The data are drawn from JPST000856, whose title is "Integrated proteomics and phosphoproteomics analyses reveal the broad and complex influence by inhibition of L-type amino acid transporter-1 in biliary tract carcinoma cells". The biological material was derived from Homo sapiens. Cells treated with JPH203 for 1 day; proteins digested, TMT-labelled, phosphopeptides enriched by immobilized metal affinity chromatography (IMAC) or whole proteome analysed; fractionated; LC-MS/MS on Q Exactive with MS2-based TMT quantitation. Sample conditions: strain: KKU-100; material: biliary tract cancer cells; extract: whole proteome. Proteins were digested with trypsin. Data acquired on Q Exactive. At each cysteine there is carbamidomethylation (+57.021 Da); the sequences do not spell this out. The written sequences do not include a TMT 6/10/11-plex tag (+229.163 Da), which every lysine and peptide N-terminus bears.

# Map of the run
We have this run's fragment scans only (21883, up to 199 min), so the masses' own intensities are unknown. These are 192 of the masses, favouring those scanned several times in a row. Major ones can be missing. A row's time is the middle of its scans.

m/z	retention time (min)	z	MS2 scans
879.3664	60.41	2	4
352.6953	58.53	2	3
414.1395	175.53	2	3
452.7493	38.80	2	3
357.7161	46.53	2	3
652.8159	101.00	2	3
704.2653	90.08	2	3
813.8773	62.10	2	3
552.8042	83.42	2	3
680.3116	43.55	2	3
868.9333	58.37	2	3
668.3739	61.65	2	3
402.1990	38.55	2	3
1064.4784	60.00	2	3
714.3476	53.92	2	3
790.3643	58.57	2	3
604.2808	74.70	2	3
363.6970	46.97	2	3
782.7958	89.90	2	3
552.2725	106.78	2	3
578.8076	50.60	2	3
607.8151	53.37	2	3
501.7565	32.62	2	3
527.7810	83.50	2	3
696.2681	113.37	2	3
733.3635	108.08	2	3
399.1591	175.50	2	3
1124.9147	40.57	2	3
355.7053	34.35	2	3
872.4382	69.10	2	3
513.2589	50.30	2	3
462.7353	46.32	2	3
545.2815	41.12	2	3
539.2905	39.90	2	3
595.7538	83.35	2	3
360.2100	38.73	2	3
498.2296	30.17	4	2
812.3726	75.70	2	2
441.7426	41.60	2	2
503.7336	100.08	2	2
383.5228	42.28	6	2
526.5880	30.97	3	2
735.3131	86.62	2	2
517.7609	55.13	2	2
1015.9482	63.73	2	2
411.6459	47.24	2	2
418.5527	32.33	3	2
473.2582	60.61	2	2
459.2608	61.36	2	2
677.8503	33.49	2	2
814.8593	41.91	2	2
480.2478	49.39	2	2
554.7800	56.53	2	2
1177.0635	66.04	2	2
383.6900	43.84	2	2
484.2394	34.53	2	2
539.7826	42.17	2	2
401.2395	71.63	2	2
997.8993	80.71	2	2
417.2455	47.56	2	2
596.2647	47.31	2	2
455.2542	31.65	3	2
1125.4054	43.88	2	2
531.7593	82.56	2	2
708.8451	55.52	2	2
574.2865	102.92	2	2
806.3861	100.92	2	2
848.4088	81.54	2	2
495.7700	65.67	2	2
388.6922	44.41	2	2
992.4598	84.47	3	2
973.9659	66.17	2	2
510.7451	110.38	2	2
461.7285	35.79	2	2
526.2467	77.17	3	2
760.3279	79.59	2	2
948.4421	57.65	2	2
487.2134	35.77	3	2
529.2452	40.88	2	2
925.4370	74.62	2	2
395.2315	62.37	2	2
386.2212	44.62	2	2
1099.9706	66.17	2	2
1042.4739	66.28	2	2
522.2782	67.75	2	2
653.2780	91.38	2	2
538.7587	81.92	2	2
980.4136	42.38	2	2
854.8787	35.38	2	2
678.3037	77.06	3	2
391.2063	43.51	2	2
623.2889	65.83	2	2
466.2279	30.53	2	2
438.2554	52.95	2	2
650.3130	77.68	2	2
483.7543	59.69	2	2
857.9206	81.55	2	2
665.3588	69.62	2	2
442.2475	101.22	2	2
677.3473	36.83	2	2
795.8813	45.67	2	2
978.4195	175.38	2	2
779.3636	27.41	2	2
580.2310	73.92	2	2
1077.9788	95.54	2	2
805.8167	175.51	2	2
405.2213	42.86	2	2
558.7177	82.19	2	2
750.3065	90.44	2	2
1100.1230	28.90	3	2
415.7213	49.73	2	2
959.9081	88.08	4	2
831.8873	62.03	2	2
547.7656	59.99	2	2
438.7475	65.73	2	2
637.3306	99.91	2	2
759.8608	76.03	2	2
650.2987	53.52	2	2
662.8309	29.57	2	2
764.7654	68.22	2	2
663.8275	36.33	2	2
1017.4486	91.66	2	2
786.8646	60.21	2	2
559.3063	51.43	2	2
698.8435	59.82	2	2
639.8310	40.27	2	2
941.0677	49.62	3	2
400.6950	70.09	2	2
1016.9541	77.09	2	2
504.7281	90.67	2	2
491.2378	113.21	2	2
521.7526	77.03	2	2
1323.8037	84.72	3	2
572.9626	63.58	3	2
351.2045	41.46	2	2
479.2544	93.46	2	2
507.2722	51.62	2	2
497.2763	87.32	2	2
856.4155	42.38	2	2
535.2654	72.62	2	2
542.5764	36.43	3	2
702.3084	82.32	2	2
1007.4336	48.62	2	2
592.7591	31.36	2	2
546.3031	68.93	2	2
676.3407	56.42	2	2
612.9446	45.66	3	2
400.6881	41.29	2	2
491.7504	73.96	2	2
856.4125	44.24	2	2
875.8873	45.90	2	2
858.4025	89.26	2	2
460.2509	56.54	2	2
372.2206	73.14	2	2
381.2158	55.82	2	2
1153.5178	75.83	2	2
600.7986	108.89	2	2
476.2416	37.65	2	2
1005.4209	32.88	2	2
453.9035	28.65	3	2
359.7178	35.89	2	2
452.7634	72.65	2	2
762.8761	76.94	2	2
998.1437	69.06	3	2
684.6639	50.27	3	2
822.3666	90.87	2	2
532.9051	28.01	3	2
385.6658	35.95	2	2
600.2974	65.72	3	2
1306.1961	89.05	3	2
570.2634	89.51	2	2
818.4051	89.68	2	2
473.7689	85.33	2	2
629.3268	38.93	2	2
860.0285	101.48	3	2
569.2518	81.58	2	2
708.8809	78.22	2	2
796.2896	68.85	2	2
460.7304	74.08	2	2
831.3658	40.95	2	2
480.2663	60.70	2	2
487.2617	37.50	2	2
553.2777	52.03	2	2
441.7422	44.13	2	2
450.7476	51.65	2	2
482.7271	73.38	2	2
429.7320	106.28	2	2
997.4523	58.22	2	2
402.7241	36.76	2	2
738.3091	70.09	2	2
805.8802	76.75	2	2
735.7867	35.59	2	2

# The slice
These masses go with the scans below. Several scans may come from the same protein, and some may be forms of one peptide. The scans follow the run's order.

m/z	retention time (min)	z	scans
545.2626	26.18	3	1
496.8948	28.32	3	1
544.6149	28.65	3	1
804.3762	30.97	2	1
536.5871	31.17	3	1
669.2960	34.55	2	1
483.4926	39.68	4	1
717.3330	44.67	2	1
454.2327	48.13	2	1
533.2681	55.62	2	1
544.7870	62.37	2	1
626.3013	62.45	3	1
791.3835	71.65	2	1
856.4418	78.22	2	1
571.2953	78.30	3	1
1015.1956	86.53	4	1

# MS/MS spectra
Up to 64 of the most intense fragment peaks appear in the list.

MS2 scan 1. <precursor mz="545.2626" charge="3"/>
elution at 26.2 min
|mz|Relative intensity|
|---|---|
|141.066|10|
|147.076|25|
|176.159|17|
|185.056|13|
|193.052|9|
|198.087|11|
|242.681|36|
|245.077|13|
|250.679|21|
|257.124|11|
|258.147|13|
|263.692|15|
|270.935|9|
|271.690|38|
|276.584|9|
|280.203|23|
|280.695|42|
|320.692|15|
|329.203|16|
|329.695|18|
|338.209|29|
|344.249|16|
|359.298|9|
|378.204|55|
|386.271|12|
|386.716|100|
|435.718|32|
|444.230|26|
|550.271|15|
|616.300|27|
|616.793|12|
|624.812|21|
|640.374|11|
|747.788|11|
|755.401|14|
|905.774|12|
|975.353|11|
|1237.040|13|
Labelled peaks: 147.076 = y2 +GA, 386.271 = b1 +R, 271.690 = b2^2+ +R, 329.203 = b3^2+ +D, 386.716 = b4^2+ +N[+0.9840], 444.230 = b5^2+ +D, 616.300 = b8^2+ +ETN, 257.124 = y3-H2O, 640.374 = b3-NH3, 320.692 = b3-NH3^2+, 755.401 = b4-NH3, 378.204 = b4-NH3^2+, 435.718 = b5-NH3^2+, 550.271 = b7-H2O^2+, 245.077 = DE internal
Best hit: RRDN[+0.9840]DETNQQGA
How sure: confident

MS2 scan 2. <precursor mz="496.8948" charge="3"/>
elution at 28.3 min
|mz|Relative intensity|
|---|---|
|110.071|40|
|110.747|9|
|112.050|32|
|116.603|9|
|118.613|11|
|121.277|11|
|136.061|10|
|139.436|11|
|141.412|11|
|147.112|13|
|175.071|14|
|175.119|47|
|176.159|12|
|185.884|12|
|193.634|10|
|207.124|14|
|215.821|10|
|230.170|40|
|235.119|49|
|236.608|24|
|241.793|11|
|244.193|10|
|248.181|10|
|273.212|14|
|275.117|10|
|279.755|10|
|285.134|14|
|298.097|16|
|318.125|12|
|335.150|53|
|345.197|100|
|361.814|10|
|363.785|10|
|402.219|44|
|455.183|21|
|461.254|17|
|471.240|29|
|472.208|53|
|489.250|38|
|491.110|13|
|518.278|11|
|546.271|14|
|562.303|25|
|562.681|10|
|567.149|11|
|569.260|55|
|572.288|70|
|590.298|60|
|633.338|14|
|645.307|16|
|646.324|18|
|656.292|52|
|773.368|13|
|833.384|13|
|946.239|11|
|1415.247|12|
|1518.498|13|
Labelled peaks: 175.119 = y1 +R, 335.150 = y2 +C, 472.208 = y3 +H, 236.608 = y3^2+, 569.260 = y4 +P, 285.134 = y4^2+, 656.292 = y5 +S, 345.197 = b1 +N[+0.9840], 402.219 = b2 +G, 489.250 = b3 +S, 590.298 = b4 +T, 833.384 = b7 +AGN[+0.9840], 318.125 = y2-NH3, 455.183 = y3-NH3, 471.240 = b3-H2O, 572.288 = b4-H2O, 461.254 = a3, 562.303 = a4, 207.124 = PH-CO internal, 235.119 = PH internal, 298.097 = HC internal, 110.071 = Imm-H, 230.170 = tag ion
Best hit: N[+0.9840]GSTAGN[+0.9840]SPHCR
How sure: confident

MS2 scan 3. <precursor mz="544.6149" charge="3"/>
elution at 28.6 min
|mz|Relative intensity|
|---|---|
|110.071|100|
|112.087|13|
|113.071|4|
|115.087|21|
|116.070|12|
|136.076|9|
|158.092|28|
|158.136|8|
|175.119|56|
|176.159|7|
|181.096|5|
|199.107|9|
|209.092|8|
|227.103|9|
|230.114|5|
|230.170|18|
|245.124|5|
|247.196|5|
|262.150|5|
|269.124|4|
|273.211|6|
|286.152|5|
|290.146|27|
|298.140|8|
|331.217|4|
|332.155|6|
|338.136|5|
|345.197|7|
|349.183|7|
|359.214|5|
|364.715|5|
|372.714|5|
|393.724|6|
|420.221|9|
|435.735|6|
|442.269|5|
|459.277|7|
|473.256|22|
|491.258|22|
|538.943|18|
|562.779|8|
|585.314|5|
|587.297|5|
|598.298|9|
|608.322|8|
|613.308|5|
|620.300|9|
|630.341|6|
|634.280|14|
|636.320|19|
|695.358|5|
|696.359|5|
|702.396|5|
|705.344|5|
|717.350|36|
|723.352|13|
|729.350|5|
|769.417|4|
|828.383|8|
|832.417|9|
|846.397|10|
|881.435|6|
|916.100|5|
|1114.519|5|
Labelled peaks: 175.119 = y1 +R, 262.150 = y2 +S, 349.183 = y3 +S, 420.221 = y4 +A, 491.258 = y5 +A, 620.300 = y6 +E, 717.350 = y7 +P, 846.397 = y8 +E, 345.197 = b1 +D, 630.341 = b3 +RE, 393.724 = b4^2+ +R, 158.092 = y1-NH3, 245.124 = y2-NH3, 332.155 = y3-NH3, 828.383 = y8-H2O, 1114.519 = y10-NH3, 613.308 = b3-NH3, 769.417 = b4-NH3, 562.779 = b7-NH3^2+, 598.298 = b8-NH3^2+, 538.943 = prec-NH3^3+, 199.107 = EP-CO internal, 209.092 = EP-H2O internal, 227.103 = EP internal, 230.114 = AAS internal, 286.152 = RE internal, 298.140 = PEA internal, 112.087 = Imm-R-NH3, 230.170 = tag ion
Best hit: DREREPEAASSR
How sure: confident

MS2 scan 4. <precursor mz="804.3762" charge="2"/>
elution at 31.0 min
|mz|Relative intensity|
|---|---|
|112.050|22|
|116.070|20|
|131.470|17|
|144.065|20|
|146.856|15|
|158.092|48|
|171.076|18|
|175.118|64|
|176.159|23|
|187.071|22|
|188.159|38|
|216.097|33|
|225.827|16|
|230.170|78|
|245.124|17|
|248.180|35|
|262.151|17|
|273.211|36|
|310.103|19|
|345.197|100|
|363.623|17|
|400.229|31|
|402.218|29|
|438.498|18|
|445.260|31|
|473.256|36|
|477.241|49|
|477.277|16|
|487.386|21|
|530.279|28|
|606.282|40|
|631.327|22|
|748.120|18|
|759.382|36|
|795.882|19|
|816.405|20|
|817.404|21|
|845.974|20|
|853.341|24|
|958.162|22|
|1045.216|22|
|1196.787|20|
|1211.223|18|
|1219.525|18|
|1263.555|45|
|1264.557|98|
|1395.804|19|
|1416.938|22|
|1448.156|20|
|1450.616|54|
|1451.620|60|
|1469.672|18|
Labelled peaks: 175.118 = y1 +R, 262.151 = y2 +S, 477.241 = y4 +SQ, 606.282 = y5 +E, 1263.555 = y13, 345.197 = b1 +D, 402.218 = b2 +G, 473.256 = b3 +A, 530.279 = b4 +G, 631.327 = b5 +T, 759.382 = b6 +Q, 816.405 = b7 +G, 158.092 = y1-NH3, 245.124 = y2-NH3, 445.260 = a3, 230.170 = tag ion, 817.404 = b7 isotope
Best hit: DGAGTQGGEESQSR
How sure: confident

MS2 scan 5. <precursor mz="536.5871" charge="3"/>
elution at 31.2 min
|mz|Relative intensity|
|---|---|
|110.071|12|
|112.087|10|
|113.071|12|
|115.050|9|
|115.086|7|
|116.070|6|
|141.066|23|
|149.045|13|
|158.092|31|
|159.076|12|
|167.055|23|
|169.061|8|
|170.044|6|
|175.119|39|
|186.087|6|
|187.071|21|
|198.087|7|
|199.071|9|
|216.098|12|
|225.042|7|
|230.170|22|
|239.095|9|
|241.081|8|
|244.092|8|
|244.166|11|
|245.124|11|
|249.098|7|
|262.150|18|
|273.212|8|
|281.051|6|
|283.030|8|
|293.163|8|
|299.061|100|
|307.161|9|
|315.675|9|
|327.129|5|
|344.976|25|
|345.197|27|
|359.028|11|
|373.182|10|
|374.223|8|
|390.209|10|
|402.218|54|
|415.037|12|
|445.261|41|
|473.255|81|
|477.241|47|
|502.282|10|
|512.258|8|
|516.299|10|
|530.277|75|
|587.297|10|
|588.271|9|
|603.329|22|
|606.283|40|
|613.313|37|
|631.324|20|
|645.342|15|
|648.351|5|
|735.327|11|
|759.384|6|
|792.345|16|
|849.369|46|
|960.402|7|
Same neutral mass as scan 4, at another charge and at about the same time. Recurring here: scan 4's b3, b4, b5, b6, y1, y2, y4 and y5.
Labelled peaks: 175.119 = y1 +R, 262.150 = y2 +S, 390.209 = y3 +Q, 477.241 = y4 +S, 606.283 = y5 +E, 735.327 = y6 +E, 792.345 = y7 +G, 849.369 = y8 +G, 345.197 = b1 +D, 402.218 = b2 +G, 473.255 = b3 +A, 530.277 = b4 +G, 631.324 = b5 +T, 759.384 = b6 +Q, 158.092 = y1-NH3, 245.124 = y2-NH3, 373.182 = y3-NH3, 588.271 = y5-H2O, 960.402 = y9-NH3, 613.313 = b5-H2O, 374.223 = a2, 445.261 = a3, 502.282 = a4, 603.329 = a5, 115.050 = GG internal, 141.066 = GT-H2O internal, 159.076 = GT internal, 169.061 = GE-H2O internal, 186.087 = QG internal, 187.071 = GE internal, 198.087 = SQ-H2O internal, 216.098 = SQ internal, 244.092 = GGE internal, 112.087 = Imm-R-NH3, 230.170 = tag ion
Best hit: DGAGTQGGEESQSR
How sure: confident

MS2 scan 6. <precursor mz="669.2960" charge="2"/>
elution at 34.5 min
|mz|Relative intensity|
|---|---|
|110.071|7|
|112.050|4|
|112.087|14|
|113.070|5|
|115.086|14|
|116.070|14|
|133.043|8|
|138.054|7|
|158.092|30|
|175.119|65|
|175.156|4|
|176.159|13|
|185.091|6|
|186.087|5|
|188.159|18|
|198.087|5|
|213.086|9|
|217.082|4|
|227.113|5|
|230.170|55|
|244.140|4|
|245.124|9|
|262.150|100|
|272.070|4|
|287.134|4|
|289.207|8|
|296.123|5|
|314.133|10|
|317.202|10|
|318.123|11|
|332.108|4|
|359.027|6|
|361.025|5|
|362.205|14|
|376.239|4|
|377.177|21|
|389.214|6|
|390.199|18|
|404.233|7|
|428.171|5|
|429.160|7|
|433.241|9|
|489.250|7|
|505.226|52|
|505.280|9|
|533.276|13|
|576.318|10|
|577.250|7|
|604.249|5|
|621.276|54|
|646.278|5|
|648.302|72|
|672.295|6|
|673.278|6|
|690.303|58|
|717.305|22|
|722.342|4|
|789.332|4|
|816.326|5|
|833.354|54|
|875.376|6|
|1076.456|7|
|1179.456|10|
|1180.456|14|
Labelled peaks: 175.119 = y1 +R, 621.276 = y5, 833.354 = y7 +PD, 390.199 = b1 +C, 505.226 = b2 +D, 717.305 = b4 +PD, 875.376 = b6 +TG, 158.092 = y1-NH3, 318.123 = y2-NH3, 604.249 = y5-NH3, 816.326 = y7-NH3, 362.205 = a1, 287.134 = TGQ internal, 296.123 = PDT-H2O internal, 314.133 = PDT internal, 429.160 = DPDT internal, 112.087 = Imm-R-NH3, 133.043 = Imm-C(cam), 230.170 = tag ion
Best hit: CDPDTGQCR
How sure: fairly confident

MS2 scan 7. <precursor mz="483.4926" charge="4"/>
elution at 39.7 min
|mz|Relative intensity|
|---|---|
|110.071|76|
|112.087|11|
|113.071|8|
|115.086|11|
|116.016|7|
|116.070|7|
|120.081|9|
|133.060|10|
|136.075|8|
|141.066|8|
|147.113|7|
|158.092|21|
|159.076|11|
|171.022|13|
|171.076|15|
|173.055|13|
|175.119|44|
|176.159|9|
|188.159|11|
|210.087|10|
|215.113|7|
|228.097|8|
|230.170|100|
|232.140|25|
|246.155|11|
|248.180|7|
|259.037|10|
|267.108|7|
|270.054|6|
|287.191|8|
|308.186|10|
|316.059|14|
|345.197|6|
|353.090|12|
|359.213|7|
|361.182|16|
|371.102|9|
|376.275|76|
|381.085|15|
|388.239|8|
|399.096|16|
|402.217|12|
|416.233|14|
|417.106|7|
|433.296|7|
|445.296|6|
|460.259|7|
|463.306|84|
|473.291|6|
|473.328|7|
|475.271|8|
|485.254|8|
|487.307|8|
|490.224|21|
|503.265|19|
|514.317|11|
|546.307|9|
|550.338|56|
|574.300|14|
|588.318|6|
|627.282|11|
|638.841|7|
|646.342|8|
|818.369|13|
Labelled peaks: 175.119 = y1 +R, 232.140 = y2 +G, 361.182 = y3 +E, 490.224 = y4 +E, 627.282 = y5 +H, 287.191 = b1 +G, 416.233 = b2 +E, 503.265 = b3 +S, 574.300 = b4 +A, 818.369 = b6 +ED, 588.318 = b7^2+ +K, 158.092 = y1-NH3, 215.113 = y2-NH3, 485.254 = b3-H2O, 388.239 = a2, 475.271 = a3, 546.307 = a4, 110.071 = Imm-H, 112.087 = Imm-R-NH3, 230.170 = tag ion
Best hit: GESAEDKEHEEGR
How sure: confident

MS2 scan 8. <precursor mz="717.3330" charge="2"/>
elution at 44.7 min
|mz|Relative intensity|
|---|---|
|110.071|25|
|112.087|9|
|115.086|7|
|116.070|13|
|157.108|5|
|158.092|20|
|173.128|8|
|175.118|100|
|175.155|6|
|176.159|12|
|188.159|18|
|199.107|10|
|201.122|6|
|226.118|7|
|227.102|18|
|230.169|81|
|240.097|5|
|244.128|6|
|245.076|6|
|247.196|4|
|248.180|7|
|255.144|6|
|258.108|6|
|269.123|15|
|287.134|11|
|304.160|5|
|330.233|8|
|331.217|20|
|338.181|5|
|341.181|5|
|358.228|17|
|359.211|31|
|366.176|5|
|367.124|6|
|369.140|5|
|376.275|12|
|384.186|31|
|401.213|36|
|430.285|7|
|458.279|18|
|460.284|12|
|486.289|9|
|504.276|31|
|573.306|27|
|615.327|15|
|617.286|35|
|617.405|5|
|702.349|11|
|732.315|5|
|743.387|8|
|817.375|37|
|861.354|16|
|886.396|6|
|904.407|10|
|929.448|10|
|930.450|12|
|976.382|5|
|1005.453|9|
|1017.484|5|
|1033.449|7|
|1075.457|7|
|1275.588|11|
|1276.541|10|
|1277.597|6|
Labelled peaks: 175.118 = y1 +R, 304.160 = y2 +E, 401.213 = y3 +P, 617.286 = y5 +SE, 732.315 = y6 +D, 861.354 = y7 +E, 976.382 = y8 +D, 1075.457 = y9 +V, 359.211 = b1 +E, 458.279 = b2 +V, 573.306 = b3 +D, 702.349 = b4 +E, 817.375 = b5 +D, 904.407 = b6 +S, 1033.449 = b7 +E, 157.108 = y1-H2O, 158.092 = y1-NH3, 287.134 = y2-NH3, 384.186 = y3-NH3, 886.396 = b6-H2O, 331.217 = a1, 430.285 = a2, 1005.453 = a7, 199.107 = EP-CO internal, 227.102 = EP internal, 245.076 = DE internal, 112.087 = Imm-R-NH3, 230.169 = tag ion
Best hit: EVDEDSEPER
How sure: confident

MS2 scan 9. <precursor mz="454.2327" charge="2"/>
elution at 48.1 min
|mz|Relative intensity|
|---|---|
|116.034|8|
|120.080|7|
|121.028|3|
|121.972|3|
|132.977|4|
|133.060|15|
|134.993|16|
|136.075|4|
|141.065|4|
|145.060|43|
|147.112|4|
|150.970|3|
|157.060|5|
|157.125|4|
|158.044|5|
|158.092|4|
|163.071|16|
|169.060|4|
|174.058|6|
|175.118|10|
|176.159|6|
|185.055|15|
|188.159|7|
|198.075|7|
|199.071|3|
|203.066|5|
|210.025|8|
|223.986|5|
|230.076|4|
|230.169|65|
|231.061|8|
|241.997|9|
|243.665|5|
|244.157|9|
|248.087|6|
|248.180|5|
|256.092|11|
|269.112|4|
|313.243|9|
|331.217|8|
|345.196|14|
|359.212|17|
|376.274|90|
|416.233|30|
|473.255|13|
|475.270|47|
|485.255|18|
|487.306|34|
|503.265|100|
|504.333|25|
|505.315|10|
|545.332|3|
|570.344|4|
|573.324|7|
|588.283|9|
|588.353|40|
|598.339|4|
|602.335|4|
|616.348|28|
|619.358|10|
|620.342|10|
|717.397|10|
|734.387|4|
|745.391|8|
Labelled peaks: 163.071 = y2 +GS, 359.212 = b1 +E, 416.233 = b2 +G, 503.265 = b3 +S, 616.348 = b4 +L, 745.391 = b5 +E, 145.060 = y2-H2O, 485.255 = b3-H2O, 598.339 = b4-H2O, 331.217 = a1, 475.270 = a3, 588.353 = a4, 717.397 = a5, 230.169 = tag ion
Best hit: EGSLEGS
How sure: fairly confident

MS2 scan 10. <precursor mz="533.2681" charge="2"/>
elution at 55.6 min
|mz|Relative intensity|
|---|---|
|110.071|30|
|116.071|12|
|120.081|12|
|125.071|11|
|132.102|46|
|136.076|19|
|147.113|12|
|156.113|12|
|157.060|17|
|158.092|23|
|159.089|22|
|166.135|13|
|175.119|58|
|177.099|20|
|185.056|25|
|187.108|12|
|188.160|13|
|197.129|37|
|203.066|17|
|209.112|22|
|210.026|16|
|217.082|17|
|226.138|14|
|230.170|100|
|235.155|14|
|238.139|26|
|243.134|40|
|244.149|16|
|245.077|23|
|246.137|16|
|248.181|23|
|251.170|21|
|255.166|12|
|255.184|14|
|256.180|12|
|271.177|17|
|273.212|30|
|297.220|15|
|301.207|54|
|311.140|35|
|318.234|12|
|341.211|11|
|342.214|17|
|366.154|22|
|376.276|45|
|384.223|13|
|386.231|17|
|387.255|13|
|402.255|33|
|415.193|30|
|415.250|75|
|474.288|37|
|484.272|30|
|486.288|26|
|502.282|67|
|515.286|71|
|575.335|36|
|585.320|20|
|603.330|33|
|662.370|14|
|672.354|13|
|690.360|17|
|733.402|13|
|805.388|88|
Labelled peaks: 132.102 = y1 +L, 301.207 = b1 +A, 415.250 = b2 +N, 502.282 = b3 +S, 603.330 = b4 +T, 690.360 = b5 +S, 805.388 = b6 +D, 243.134 = y2-H2O, 484.272 = b3-H2O, 585.320 = b4-H2O, 672.354 = b5-H2O, 273.212 = a1, 387.255 = a2, 474.288 = a3, 575.335 = a4, 662.370 = a5, 230.170 = tag ion
Best hit: ANSTSDEL
How sure: confident

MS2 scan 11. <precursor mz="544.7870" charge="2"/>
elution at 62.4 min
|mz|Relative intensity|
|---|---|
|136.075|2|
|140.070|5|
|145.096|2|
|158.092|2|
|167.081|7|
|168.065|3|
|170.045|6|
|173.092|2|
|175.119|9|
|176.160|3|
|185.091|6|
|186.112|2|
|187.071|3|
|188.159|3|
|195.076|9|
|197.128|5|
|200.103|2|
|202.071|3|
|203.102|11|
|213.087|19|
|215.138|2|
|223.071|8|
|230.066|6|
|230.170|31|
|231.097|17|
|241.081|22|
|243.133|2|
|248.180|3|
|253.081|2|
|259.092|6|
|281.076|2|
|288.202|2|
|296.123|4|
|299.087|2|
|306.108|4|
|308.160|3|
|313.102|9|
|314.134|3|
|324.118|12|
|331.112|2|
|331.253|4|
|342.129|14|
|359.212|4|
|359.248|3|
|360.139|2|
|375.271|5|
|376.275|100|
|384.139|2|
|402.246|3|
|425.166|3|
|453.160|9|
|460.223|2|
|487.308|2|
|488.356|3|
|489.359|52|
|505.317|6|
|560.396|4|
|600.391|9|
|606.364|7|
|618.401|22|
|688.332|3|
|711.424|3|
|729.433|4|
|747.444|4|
Labelled peaks: none
Best hit: not identified

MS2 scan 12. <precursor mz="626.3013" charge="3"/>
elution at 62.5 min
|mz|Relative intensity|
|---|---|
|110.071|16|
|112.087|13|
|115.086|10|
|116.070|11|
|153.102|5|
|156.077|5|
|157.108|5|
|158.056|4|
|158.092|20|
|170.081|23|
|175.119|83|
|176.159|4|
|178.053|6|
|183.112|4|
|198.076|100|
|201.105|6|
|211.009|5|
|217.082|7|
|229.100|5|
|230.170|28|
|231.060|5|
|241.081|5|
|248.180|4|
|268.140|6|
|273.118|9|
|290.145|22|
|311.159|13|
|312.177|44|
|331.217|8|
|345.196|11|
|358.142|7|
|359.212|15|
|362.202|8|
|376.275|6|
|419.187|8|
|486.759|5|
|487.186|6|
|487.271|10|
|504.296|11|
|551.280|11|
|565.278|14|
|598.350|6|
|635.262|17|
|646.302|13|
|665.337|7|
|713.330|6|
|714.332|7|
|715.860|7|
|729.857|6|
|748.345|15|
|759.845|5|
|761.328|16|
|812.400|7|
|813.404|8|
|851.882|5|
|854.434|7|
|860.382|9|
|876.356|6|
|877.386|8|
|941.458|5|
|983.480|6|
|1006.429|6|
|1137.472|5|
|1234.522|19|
Labelled peaks: 175.119 = y1 +R, 290.145 = y2 +D, 419.187 = y3 +E, 635.262 = y5 +SE, 748.345 = y6 +L, 877.386 = y7 +E, 1006.429 = y8 +E, 1137.472 = y9 +M, 1234.522 = y10 +P, 759.845 = y12^2+ +QR, 359.212 = b1 +E, 487.271 = b2 +Q, 565.278 = b7^2+, 665.337 = b9^2+ +LS, 729.857 = b10^2+ +E, 157.108 = y1-H2O, 158.092 = y1-NH3, 273.118 = y2-NH3, 362.202 = b4-NH3^2+, 854.434 = b5-NH3, 983.480 = b6-NH3, 331.217 = a1, 358.142 = PME internal, 487.186 = PMEE internal, 112.087 = Imm-R-NH3, 230.170 = tag ion
Best hit: EQRPMEELSEEDR
How sure: confident

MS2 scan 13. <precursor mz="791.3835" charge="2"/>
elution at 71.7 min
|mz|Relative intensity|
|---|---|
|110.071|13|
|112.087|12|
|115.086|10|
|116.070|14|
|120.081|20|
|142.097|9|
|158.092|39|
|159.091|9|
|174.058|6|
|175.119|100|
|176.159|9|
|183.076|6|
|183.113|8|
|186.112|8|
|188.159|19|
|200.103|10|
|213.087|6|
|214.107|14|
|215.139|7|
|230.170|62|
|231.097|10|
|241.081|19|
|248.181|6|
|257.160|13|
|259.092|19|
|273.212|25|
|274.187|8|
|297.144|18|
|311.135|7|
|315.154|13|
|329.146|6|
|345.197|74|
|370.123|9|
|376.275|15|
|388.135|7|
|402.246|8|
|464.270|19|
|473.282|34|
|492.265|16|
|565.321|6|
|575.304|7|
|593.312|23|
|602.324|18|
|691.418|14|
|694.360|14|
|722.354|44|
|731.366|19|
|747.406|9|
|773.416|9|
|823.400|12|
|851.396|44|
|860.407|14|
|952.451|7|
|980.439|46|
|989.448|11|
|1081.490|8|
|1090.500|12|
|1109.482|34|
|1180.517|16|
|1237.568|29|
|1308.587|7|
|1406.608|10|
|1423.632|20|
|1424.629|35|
Labelled peaks: 175.119 = y1 +R, 274.187 = y2 +V, 402.246 = y3 +Q, 473.282 = y4 +A, 602.324 = y5 +E, 731.366 = y6 +E, 860.407 = y7 +E, 989.448 = y8 +E, 1090.500 = y9 +T, 1237.568 = y10 +F, 345.197 = b1 +D, 492.265 = b2 +F, 593.312 = b3 +T, 722.354 = b4 +E, 851.396 = b5 +E, 980.439 = b6 +E, 1109.482 = b7 +E, 1180.517 = b8 +A, 1308.587 = b9 +Q, 158.092 = y1-NH3, 257.160 = y2-NH3, 575.304 = b3-H2O, 464.270 = a2, 565.321 = a3, 694.360 = a4, 823.400 = a5, 1081.490 = a7, 200.103 = AQ internal, 213.087 = TE-H2O internal, 231.097 = TE internal, 241.081 = EE-H2O internal, 259.092 = EE internal, 311.135 = EAQ-H2O internal, 329.146 = EAQ internal, 370.123 = EEE-H2O internal, 388.135 = EEE internal, 112.087 = Imm-R-NH3, 120.081 = Imm-F, 230.170 = tag ion
Best hit: DFTEEEEAQVR
How sure: confident

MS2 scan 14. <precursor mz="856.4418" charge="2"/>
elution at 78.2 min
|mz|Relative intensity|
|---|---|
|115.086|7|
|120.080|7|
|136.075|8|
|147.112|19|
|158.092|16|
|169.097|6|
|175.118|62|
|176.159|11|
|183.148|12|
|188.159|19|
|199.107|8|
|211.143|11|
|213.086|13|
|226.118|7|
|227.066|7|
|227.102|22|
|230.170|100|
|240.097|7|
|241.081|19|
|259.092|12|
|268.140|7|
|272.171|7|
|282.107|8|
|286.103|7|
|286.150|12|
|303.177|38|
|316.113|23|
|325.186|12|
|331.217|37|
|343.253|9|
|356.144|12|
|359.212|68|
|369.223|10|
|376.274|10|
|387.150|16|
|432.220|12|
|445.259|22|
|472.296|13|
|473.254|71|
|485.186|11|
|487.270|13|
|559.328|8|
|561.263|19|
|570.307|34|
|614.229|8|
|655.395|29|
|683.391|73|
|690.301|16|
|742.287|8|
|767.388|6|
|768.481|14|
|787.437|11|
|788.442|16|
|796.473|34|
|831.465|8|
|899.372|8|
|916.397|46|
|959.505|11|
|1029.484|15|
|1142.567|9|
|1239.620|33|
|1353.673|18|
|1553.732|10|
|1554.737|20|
Labelled peaks: 175.118 = y1 +R, 303.177 = y2 +Q, 432.220 = y3 +E, 561.263 = y4 +E, 690.301 = y5 +E, 916.397 = y7 +PE, 1029.484 = y8 +L, 1142.567 = y9 +L, 1239.620 = y10 +P, 359.212 = b1 +E, 473.254 = b2 +N, 570.307 = b3 +P, 683.391 = b4 +L, 796.473 = b5 +L, 158.092 = y1-NH3, 286.150 = y2-NH3, 899.372 = y7-NH3, 331.217 = a1, 445.259 = a2, 655.395 = a4, 768.481 = a5, 183.148 = PL-CO internal, 199.107 = PE-CO internal, 211.143 = PL internal, 227.102 = PE internal, 241.081 = EE-H2O internal, 259.092 = EE internal, 325.186 = NPL internal, 356.144 = PEE internal, 387.150 = EEQ internal, 485.186 = PEEE internal, 614.229 = PEEEE internal, 742.287 = PEEEEQ internal, 230.170 = tag ion
Best hit: ENPLLPEEEEQR
How sure: confident

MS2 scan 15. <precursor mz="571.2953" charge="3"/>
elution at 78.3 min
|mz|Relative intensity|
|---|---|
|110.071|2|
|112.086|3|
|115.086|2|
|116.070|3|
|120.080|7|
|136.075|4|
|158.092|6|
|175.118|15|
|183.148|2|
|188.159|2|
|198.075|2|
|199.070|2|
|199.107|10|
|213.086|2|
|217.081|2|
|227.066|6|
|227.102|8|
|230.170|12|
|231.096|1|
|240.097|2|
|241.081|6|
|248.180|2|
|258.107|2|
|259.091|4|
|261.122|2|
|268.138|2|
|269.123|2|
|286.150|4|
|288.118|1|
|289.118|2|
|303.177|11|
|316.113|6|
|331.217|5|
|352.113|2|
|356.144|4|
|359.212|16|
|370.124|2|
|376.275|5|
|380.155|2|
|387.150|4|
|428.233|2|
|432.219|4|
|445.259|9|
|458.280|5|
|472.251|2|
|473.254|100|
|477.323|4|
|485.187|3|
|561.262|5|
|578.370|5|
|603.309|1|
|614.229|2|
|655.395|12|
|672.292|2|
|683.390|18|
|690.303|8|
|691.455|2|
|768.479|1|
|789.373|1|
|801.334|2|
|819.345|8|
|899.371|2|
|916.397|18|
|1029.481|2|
Same neutral mass as scan 14, at another charge and at about the same time. Recurring here: scan 14's b4, y1, y2, y3, y4, y5, y7 and y8.
Labelled peaks: 175.118 = y1 +R, 303.177 = y2 +Q, 432.219 = y3 +E, 561.262 = y4 +E, 690.303 = y5 +E, 819.345 = y6 +E, 916.397 = y7 +P, 1029.481 = y8 +L, 359.212 = b1 +E, 473.254 = b2 +N, 683.390 = b4 +PL, 158.092 = y1-NH3, 286.150 = y2-NH3, 672.292 = y5-H2O, 801.334 = y6-H2O, 899.371 = y7-NH3, 331.217 = a1, 445.259 = a2, 655.395 = a4, 199.107 = PE-CO internal, 227.102 = PE internal, 231.096 = EE-CO internal, 240.097 = EQ-H2O internal, 241.081 = EE-H2O internal, 258.107 = EQ internal, 259.091 = EE internal, 356.144 = PEE internal, 387.150 = EEQ internal, 485.187 = PEEE internal, 614.229 = PEEEE internal, 112.086 = Imm-R-NH3, 230.170 = tag ion
Best hit: ENPLLPEEEEQR
How sure: confident

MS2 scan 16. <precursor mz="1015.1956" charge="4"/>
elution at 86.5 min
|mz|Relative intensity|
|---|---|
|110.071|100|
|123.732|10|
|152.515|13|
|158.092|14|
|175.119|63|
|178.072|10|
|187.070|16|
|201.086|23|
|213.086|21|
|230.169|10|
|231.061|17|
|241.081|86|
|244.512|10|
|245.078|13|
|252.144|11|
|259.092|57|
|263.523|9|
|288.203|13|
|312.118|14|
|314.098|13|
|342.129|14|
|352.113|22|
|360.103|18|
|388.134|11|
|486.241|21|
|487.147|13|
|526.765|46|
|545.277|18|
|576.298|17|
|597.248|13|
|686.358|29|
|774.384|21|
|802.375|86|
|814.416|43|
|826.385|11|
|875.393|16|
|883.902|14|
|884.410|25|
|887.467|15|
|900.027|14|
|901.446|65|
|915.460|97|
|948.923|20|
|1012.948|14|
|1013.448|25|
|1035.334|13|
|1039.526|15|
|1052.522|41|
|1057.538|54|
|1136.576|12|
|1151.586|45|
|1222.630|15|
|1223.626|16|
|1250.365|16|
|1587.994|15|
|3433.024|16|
Labelled peaks: 175.119 = y1 +R, 486.241 = y4 +SSH, 686.358 = y6 +SL, 814.416 = y8 +GA, 901.446 = y9 +S, 1057.538 = y11 +GV, 545.277 = b3 +EGE, 802.375 = b5 +QE, 915.460 = b6 +I, 1052.522 = b7 +H, 526.765 = b7^2+, 1151.586 = b8 +V, 576.298 = b8^2+, 1222.630 = b9 +A, 826.385 = b13^2+, 883.902 = b14^2+ +D, 1012.948 = b16^2+ +EE, 158.092 = y1-NH3, 1039.526 = y11-H2O, 875.393 = b14-NH3^2+, 774.384 = a5, 887.467 = a6, 187.070 = GE internal, 201.086 = EA internal, 231.061 = DD internal, 241.081 = EE-H2O internal, 245.078 = ED internal, 259.092 = EE internal, 360.103 = EDD internal, 388.134 = EEE internal, 110.071 = Imm-H, 230.169 = tag ion, 884.410 = b14^2+ isotope, 1013.448 = b16^2+ isotope, 1223.626 = b9 isotope
Best hit: EGEQEIHVAQGEDDEEEEEEAEEEGVSGASLSSHR at M+2
How sure: fairly confident

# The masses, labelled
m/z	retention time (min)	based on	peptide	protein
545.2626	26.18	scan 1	RRDN[+0.9840]DETNQQGA	USP39
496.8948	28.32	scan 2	N[+0.9840]GSTAGN[+0.9840]SPHCR	DNAJB14
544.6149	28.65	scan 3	DREREPEAASSR	USP39
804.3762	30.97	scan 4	DGAGTQGGEESQSR	TRIM56
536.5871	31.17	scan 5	DGAGTQGGEESQSR	TRIM56
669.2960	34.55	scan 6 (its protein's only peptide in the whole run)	CDPDTGQCR	LAMA5 (rests on one peptide)
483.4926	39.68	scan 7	GESAEDKEHEEGR	HDGFL2
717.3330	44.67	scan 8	EVDEDSEPER	USP39
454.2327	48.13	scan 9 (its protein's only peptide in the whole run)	EGSLEGS	NUP85 (rests on one peptide)
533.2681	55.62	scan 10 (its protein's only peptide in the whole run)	ANSTSDEL	MINPP1 (rests on one peptide)
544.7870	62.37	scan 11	unassigned	-
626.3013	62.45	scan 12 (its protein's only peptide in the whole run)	EQRPMEELSEEDR	FMNL1 (rests on one peptide)
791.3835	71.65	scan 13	DFTEEEEAQVR	SKP1
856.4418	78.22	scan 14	ENPLLPEEEEQR	EIF4G2
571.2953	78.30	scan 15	ENPLLPEEEEQR	EIF4G2
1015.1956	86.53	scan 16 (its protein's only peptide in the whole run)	EGEQEIHVAQGEDDEEEEEEAEEEGVSGASLSSHR at M+2	PCM1 (rests on one peptide)

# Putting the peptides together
- Scans 1, 3 and 8: 3 peptides of Ubiquitin carboxyl-terminal hydrolase 39 (USP39, Q53GS9). These scans cover residues 33-44, 77-86 and 554-565 of its 565 residues.